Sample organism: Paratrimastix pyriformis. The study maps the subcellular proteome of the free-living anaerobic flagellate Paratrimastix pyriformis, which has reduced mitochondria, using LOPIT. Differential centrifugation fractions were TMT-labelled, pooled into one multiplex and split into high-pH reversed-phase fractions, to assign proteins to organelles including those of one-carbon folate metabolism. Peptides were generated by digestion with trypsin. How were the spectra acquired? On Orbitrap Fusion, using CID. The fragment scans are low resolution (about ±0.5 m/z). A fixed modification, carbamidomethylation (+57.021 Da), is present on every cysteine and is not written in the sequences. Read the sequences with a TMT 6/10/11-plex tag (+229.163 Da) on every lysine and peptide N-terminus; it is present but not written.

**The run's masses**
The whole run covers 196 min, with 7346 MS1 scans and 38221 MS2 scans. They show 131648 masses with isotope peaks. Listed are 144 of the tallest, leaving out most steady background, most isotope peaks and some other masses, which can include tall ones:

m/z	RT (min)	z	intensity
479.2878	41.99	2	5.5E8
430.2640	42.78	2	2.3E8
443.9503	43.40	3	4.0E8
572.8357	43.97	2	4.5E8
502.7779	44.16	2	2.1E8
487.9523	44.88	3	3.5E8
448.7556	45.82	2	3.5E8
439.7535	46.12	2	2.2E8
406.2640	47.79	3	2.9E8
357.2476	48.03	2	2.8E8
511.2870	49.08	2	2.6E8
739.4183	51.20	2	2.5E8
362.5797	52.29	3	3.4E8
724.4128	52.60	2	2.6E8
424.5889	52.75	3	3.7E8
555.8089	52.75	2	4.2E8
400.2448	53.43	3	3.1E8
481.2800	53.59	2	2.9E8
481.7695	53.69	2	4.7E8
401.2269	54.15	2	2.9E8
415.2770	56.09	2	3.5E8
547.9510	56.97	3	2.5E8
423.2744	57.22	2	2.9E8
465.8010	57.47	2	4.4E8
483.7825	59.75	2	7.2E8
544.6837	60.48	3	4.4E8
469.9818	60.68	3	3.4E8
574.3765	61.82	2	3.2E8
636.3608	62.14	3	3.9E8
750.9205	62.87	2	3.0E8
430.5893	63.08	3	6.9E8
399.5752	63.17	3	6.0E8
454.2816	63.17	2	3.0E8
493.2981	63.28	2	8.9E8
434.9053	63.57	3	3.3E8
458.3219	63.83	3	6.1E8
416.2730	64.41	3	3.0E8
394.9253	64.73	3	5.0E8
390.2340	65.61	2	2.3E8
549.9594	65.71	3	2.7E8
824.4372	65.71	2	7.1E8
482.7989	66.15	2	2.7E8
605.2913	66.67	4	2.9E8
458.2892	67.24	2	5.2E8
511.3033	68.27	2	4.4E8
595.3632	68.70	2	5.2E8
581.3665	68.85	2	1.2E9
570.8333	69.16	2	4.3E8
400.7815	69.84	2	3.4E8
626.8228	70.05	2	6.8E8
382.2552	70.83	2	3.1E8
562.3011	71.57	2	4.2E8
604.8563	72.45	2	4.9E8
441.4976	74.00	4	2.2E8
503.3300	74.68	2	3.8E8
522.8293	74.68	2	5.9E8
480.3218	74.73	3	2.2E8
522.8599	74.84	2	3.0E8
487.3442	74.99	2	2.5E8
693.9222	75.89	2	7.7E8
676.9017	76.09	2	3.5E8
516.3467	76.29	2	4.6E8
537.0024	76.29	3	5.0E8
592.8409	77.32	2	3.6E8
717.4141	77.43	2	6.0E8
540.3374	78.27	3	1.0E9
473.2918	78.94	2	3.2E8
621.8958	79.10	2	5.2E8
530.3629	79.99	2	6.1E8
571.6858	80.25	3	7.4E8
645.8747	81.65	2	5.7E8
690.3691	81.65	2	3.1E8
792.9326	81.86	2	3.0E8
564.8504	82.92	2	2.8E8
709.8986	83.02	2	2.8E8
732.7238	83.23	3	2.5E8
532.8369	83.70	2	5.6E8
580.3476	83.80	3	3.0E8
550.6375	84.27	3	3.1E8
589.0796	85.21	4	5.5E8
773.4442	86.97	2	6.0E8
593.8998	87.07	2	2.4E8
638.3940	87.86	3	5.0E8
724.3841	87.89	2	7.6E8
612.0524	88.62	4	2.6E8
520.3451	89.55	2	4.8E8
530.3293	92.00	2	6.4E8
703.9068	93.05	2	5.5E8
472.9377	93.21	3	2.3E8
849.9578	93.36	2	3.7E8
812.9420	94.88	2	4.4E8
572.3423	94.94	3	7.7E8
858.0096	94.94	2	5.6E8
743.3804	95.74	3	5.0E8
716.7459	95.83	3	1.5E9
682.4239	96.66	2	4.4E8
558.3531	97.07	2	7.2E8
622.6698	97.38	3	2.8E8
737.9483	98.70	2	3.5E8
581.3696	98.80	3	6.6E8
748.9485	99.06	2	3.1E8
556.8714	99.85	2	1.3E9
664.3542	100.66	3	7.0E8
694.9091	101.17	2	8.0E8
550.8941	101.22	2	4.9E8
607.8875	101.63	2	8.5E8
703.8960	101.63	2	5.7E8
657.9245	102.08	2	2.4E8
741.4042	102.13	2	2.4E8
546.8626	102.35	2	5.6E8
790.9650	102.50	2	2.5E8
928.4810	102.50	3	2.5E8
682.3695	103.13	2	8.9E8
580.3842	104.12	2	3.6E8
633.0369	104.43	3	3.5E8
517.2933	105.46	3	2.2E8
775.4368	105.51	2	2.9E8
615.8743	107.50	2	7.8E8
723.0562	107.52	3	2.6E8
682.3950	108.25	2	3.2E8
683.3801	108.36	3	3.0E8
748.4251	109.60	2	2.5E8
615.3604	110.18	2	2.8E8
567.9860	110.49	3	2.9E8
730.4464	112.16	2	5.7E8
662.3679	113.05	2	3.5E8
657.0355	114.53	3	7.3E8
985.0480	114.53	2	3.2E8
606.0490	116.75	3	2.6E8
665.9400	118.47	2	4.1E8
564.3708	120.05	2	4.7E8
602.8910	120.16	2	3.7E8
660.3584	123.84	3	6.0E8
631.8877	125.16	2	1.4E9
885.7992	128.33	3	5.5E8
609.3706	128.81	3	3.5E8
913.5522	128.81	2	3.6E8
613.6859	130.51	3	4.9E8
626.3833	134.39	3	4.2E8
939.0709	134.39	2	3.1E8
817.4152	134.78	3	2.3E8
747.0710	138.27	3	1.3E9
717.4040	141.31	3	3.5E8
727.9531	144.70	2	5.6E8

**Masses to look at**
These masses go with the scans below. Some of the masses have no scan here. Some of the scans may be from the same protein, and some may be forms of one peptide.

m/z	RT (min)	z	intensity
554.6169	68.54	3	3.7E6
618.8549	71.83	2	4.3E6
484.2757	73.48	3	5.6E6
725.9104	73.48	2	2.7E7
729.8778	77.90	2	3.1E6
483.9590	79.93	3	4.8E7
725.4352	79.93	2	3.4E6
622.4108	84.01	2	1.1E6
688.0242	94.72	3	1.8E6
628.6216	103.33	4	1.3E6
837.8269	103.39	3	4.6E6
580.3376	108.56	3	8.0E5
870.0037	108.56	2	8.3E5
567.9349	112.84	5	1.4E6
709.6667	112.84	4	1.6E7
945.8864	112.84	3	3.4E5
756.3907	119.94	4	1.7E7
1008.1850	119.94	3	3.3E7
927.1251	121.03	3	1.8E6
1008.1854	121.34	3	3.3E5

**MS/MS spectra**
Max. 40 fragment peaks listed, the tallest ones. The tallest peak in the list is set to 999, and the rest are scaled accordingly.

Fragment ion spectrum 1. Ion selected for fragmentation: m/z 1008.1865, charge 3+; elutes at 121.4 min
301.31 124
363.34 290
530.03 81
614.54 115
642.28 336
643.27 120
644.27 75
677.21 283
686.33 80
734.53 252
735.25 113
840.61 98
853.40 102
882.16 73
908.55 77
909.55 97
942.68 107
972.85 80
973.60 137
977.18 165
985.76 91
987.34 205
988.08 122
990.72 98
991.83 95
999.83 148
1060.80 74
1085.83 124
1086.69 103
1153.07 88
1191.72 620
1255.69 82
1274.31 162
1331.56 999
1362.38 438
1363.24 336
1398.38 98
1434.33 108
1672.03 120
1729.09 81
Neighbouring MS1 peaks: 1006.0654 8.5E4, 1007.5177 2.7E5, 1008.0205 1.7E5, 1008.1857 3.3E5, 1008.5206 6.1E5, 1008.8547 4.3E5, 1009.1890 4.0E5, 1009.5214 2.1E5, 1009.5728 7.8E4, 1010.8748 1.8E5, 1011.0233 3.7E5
Fragment annotation:
301.31 → b1
363.34 → y3
642.28 → b4
643.27 → b4 isotope
677.21 → y9^2+
734.53 → y10^2+
840.61 → y12^2+
853.40 → b6
908.55 → y21^3+
972.85 → y14^2+
1085.83 → y16^2+
1153.07 → b16^2+
Assignment: APMIPNPEYTPDDKLYLQDGMR (very likely, 90%)

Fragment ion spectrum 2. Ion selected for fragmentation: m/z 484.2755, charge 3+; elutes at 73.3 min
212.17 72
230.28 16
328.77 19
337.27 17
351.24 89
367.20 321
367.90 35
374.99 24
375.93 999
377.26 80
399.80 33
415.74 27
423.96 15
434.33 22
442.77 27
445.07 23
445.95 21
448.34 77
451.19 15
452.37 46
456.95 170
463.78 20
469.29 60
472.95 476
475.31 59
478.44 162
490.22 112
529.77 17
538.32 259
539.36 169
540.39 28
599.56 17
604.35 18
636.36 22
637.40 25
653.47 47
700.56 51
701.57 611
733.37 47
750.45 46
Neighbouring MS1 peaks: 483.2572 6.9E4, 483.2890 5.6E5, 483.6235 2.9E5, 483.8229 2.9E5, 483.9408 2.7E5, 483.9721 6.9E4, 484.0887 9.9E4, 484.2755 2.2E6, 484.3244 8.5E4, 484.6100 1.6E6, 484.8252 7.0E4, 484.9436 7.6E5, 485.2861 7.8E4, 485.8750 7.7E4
Fragment annotation:
351.24 → b4^2+
375.93 → y4^2+
377.26 → b1
399.80 → b5^2+
456.95 → b6^2+
478.44 → parent-H2O^3+
490.22 → b2
636.36 → y3-NH3
653.47 → y3
701.57 → b4
750.45 → y4
Assignment: M[+15.9949]IPNPNYK (near certain, 99%)

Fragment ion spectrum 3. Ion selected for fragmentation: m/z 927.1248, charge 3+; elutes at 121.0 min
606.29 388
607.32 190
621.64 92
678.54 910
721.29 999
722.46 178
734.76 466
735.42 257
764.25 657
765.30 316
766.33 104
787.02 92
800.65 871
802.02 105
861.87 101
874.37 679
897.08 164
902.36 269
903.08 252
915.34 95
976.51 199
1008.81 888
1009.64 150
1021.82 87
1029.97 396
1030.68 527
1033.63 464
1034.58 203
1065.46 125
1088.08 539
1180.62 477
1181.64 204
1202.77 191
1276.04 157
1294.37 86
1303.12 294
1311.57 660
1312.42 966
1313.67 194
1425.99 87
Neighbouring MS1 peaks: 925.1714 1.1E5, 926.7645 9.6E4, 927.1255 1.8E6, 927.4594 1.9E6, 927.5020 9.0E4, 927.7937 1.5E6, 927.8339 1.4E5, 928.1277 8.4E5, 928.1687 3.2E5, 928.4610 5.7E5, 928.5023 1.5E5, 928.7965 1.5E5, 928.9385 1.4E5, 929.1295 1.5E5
Fragment annotation:
606.29 → b4
607.32 → b4 isotope
621.64 → b7^2+
678.54 → b8^2+
721.29 → b5
722.46 → b5 isotope
734.76 → b9^2+
764.25 → y7
765.30 → y7 isotope
800.65 → b10^2+
802.02 → y20^3+
874.37 → b11^2+
902.36 → b12^2+
976.51 → y9
1008.81 → b14^2+
1029.97 → y16^2+
1033.63 → y10
1034.58 → y10 isotope
1065.46 → b15^2+
1180.62 → y11
1181.64 → y11 isotope
1303.12 → b20^2+
1311.57 → y12
Assignment: FGGDDKYNIMFGPDICGTGTR (near certain, 99%)

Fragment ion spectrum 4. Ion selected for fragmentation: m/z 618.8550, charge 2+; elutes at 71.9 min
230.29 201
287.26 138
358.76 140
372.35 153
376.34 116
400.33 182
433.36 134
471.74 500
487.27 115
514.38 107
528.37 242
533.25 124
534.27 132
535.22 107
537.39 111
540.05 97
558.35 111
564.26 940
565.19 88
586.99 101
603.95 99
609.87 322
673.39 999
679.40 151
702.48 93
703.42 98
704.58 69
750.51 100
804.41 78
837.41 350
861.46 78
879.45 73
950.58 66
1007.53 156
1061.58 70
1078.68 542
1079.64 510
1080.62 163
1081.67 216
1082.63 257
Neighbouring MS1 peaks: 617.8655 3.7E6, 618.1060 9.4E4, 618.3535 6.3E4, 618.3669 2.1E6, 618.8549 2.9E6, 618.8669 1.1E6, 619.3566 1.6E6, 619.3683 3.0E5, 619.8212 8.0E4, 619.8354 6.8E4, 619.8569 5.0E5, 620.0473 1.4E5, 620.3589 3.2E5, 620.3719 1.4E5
Fragment annotation:
287.26 → b1
372.35 → a2
376.34 → y1
400.33 → b2
433.36 → y2
487.27 → b3
558.35 → b4
564.26 → y3
565.19 → y3 isotope
609.87 → parent-H2O^2+
673.39 → b5
679.40 → y4
750.51 → y5
804.41 → b6
837.41 → y6
861.46 → b7
950.58 → y7
Assignment: GISADMGK (near certain, 99%)

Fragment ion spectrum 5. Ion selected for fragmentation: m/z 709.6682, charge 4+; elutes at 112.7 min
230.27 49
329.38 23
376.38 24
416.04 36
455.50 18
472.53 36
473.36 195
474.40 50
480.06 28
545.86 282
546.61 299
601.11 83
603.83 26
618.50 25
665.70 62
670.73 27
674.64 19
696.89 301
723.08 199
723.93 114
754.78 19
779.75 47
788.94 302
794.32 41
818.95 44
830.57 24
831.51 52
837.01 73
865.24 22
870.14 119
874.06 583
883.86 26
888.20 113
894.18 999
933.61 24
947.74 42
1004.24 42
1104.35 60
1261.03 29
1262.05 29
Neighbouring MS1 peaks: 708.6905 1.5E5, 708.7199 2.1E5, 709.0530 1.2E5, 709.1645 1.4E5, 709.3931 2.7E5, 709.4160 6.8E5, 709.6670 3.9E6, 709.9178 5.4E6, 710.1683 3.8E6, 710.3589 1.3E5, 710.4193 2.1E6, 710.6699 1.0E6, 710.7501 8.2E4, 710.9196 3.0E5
Fragment annotation:
329.38 → b1
376.38 → y1
416.04 → y3^2+
472.53 → y4^2+
473.36 → y2
474.40 → y2 isotope
480.06 → b5^2+
545.86 → y5^2+
601.11 → b7^2+ or b4
665.70 → b8^2+
696.89 → y7^2+
723.08 → b9^2+
788.94 → b14^3+
830.57 → y3
Assignment: VQSGKLEEDWDFLKPK (near certain, 99%)

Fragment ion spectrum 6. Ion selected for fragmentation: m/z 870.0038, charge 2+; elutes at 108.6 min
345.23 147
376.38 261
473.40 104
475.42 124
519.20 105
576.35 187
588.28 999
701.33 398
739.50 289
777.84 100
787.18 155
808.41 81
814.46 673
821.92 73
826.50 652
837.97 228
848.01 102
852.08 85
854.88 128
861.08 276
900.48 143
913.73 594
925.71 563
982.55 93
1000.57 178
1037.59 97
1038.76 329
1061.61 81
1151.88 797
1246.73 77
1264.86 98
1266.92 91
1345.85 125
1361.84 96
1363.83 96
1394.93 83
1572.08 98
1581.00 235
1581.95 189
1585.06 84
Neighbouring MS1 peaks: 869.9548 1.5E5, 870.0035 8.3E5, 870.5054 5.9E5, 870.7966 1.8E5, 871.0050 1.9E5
Fragment annotation:
345.23 → b1
376.38 → y1
473.40 → b2
475.42 → y2
576.35 → y3
588.28 → b3
701.33 → b4
739.50 → y4
814.46 → b5
826.50 → y5
861.08 → parent-H2O^2+
913.73 → b6
925.71 → y6
982.55 → b7-H2O
1000.57 → b7
1038.76 → y7
1151.88 → y8
1246.73 → b9-H2O
1264.86 → b9
1266.92 → y9
1345.85 → b10-H2O
1363.83 → b10
1394.93 → y10
Assignment: DQDLIVSYTVK (near certain, 99%)

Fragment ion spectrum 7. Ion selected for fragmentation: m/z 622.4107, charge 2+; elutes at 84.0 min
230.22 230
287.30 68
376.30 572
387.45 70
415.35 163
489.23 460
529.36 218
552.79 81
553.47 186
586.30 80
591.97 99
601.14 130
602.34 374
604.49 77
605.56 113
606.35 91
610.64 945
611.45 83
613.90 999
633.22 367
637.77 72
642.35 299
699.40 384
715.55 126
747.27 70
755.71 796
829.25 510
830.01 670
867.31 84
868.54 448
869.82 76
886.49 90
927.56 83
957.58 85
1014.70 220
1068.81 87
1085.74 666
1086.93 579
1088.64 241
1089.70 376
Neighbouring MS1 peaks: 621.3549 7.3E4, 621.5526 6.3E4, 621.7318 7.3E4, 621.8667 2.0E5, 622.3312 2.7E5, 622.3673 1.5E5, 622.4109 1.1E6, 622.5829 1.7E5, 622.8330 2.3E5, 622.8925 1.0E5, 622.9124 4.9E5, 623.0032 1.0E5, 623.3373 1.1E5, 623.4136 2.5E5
Fragment annotation:
287.30 → b1
376.30 → y1
387.45 → a2
415.35 → b2
489.23 → y2
529.36 → b3
602.34 → y3
613.90 → parent-H2O^2+
642.35 → b4
715.55 → y4
755.71 → b5
829.25 → y5
868.54 → b6
957.58 → y6
Assignment: GQNLLIK (near certain, 99%)

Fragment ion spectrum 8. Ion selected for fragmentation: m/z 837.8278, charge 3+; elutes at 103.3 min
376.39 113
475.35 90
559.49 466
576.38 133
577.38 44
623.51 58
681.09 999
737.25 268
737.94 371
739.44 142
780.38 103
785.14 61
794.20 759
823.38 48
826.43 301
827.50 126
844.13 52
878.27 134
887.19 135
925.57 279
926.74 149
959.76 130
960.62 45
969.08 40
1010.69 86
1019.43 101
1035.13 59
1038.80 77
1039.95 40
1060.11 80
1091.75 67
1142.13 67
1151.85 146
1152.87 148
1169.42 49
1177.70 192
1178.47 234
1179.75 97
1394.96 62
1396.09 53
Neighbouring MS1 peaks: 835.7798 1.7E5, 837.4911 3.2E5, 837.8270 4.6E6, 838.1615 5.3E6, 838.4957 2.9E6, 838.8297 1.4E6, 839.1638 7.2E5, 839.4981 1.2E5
Against scan 6, this peptide measures about 772.47 Da heavier. Shared peaks include that scan's y2, y3, y4, y5, y6, y7, y8 and y10.
Fragment annotation:
376.39 → y1
475.35 → y2
559.49 → b6^2+
576.38 → y3
577.38 → y3 isotope
623.51 → b7^2+
681.09 → b8^2+
737.25 → b9^2+
739.44 → y4
785.14 → b10-H2O^2+
794.20 → b10^2+
826.43 → y5
827.50 → y5 isotope
878.27 → b12-H2O^2+
887.19 → b12^2+
925.57 → y6
926.74 → y6 isotope
959.76 → b13-H2O^2+
1019.43 → b14^2+
1038.80 → y7
1039.95 → y7 isotope
1151.85 → y8
1394.96 → y10
1396.09 → y10 isotope
Assignment: TISNKDQDLIVSYTVK (near certain, 99%)

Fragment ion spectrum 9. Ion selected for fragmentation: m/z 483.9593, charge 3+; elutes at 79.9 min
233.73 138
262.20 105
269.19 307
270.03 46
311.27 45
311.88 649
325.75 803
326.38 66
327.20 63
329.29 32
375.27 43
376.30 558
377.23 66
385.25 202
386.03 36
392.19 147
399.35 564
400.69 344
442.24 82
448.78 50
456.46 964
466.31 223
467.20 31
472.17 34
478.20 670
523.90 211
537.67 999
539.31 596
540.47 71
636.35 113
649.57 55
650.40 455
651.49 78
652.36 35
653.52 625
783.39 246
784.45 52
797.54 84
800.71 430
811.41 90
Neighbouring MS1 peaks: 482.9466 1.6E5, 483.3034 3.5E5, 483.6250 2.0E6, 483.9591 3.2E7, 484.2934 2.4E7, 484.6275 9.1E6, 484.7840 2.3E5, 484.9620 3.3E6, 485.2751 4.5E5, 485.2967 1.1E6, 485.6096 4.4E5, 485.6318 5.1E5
Fragment annotation:
233.73 → b2^2+
269.19 → b3^2+
325.75 → b4^2+
329.29 → b1
376.30 → y1
377.23 → y1 isotope
399.35 → b5^2+
400.69 → y4^2+
456.46 → b6^2+
466.31 → b2
467.20 → b2 isotope
478.20 → parent-H2O^3+
537.67 → b7^2+
539.31 → y2
540.47 → y2 isotope
636.35 → y3-NH3
650.40 → b4
651.49 → b4 isotope
653.52 → y3
783.39 → y4-NH3
784.45 → y4-NH3 isotope
797.54 → b5
800.71 → y4
Assignment: VHAIFNYK (near certain, 99%)

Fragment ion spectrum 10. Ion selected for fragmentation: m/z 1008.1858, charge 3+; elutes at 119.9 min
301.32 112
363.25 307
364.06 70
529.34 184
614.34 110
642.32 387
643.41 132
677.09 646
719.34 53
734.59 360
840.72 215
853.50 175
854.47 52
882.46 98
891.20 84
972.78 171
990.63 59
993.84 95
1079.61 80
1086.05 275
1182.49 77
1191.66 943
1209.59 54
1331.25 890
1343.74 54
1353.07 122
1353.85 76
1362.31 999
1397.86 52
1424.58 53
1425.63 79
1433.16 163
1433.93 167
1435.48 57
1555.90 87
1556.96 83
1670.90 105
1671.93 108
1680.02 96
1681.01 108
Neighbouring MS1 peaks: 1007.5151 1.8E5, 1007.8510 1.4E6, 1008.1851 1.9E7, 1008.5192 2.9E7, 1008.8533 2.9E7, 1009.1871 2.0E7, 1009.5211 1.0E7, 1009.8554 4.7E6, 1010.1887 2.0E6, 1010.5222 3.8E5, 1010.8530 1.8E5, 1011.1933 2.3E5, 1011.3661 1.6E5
Same precursor as scan 1. Shared peaks include that scan's b1, b4, b6, y3, y9^2+, y10^2+, y12^2+ and y14^2+.
Fragment annotation:
301.32 → b1
363.25 → y3
364.06 → y3 isotope
529.34 → b3
642.32 → b4
643.41 → b4 isotope
677.09 → y9^2+
719.34 → y6
734.59 → y10^2+
840.72 → y12^2+
853.50 → b6
854.47 → b6 isotope
882.46 → y7
891.20 → y13^2+
972.78 → y14^2+
1079.61 → b8
1209.59 → b17^2+
1343.74 → b10
1555.90 → b12
1556.96 → b12 isotope
1670.90 → b13
1671.93 → b13 isotope
1680.02 → y12
1681.01 → y12 isotope
Assignment: APMIPNPEYTPDDKLYLQDGMR (near certain, 99%)

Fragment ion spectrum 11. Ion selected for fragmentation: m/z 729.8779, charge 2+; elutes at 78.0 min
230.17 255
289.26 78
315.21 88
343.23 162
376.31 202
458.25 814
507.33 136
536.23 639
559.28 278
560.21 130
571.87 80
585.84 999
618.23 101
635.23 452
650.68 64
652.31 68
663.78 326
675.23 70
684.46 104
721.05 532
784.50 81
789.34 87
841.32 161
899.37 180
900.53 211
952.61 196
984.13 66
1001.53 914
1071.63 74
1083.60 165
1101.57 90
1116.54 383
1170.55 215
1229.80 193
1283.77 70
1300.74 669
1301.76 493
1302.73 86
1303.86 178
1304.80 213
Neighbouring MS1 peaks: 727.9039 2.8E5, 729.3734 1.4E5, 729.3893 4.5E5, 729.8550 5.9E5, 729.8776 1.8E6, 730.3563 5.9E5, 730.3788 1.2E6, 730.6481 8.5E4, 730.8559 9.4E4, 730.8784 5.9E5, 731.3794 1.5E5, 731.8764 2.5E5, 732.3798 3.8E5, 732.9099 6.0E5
Fragment annotation:
315.21 → a1
343.23 → b1
376.31 → y1
458.25 → b2
507.33 → y2
618.23 → b3
652.31 → y3-H2O
675.23 → b4
721.05 → parent-H2O^2+
784.50 → y5
789.34 → b6
841.32 → y6
952.61 → b7
1001.53 → y7
1083.60 → b8
1116.54 → y8
Assignment: IDCGGGYMK (near certain, 99%)

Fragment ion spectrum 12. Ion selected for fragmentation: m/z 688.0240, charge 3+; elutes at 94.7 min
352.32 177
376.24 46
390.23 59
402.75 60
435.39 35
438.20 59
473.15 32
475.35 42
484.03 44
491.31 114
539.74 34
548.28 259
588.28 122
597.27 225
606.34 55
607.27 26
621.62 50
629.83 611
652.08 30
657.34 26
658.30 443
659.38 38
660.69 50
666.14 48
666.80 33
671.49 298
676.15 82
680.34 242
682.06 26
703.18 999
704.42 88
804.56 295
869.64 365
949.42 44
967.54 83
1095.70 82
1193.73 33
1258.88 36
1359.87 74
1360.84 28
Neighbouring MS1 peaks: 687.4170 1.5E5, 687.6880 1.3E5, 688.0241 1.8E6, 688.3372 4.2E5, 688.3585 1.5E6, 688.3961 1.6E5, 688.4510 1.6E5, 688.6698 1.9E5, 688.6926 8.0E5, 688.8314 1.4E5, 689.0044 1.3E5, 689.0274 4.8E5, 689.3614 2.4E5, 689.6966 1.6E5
Fragment annotation:
352.32 → y4^2+
376.24 → y1
402.75 → y5^2+
491.31 → y2
548.28 → b8^2+
588.28 → y3-H2O or y8-H2O^2+
597.27 → y8^2+
606.34 → y3
607.27 → y3 isotope
629.83 → b9^2+
658.30 → b4
659.38 → b4 isotope
671.49 → b10-H2O^2+
680.34 → b10^2+
682.06 → parent-H2O^3+
703.18 → y10^2+ or y4
804.56 → y5
869.64 → b6
967.54 → y6
1095.70 → b8
1193.73 → y8
1258.88 → b9
1359.87 → b10
1360.84 → b10 isotope
Assignment: APM[+15.9949]IPNPEYTPDDK (near certain, 99%)

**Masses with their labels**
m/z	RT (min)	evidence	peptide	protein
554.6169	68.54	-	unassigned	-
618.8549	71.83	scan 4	GISADMGK	Calnexin 1 (A0ABQ8UFE8)
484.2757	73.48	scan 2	M[+15.9949]IPNPNYK	Calnexin 1 (A0ABQ8UFE8)
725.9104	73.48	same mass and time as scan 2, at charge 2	M[+15.9949]IPNPNYK	Calnexin 1 (A0ABQ8UFE8)
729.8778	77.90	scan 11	IDCGGGYMK	Calnexin 1 (A0ABQ8UFE8)
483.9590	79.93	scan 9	VHAIFNYK	Calnexin 1 (A0ABQ8UFE8)
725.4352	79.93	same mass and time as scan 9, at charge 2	VHAIFNYK	Calnexin 1 (A0ABQ8UFE8)
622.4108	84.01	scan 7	GQNLLIK	Calnexin 1 (A0ABQ8UFE8)
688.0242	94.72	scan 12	APM[+15.9949]IPNPEYTPDDK	Calnexin 1 (A0ABQ8UFE8)
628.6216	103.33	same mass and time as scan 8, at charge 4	TISNKDQDLIVSYTVK	Calnexin 1 (A0ABQ8UFE8)
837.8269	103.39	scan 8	TISNKDQDLIVSYTVK	Calnexin 1 (A0ABQ8UFE8)
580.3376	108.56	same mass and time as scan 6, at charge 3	DQDLIVSYTVK	Calnexin 1 (A0ABQ8UFE8)
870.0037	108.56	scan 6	DQDLIVSYTVK	Calnexin 1 (A0ABQ8UFE8)
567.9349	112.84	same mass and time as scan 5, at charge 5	VQSGKLEEDWDFLKPK	Calnexin 1 (A0ABQ8UFE8)
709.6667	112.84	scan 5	VQSGKLEEDWDFLKPK	Calnexin 1 (A0ABQ8UFE8)
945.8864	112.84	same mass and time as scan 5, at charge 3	VQSGKLEEDWDFLKPK	Calnexin 1 (A0ABQ8UFE8)
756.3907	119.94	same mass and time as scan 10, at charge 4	APMIPNPEYTPDDKLYLQDGMR	Calnexin 1 (A0ABQ8UFE8)
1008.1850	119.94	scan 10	APMIPNPEYTPDDKLYLQDGMR	Calnexin 1 (A0ABQ8UFE8)
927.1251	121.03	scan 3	FGGDDKYNIMFGPDICGTGTR	Calnexin 1 (A0ABQ8UFE8)
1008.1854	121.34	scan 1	APMIPNPEYTPDDKLYLQDGMR	Calnexin 1 (A0ABQ8UFE8)

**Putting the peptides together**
- Scans 1, 2, 3, 4, 5, 6, 7, 8, 9, 10, 11 and 12: 11 peptides of Calnexin 1 (PAPYR_8154, A0ABQ8UFE8). These scans cover residues 114-137, 142-150, 161-181, 183-197, 230-245, 318-325 and 330-351 of its 877 residues.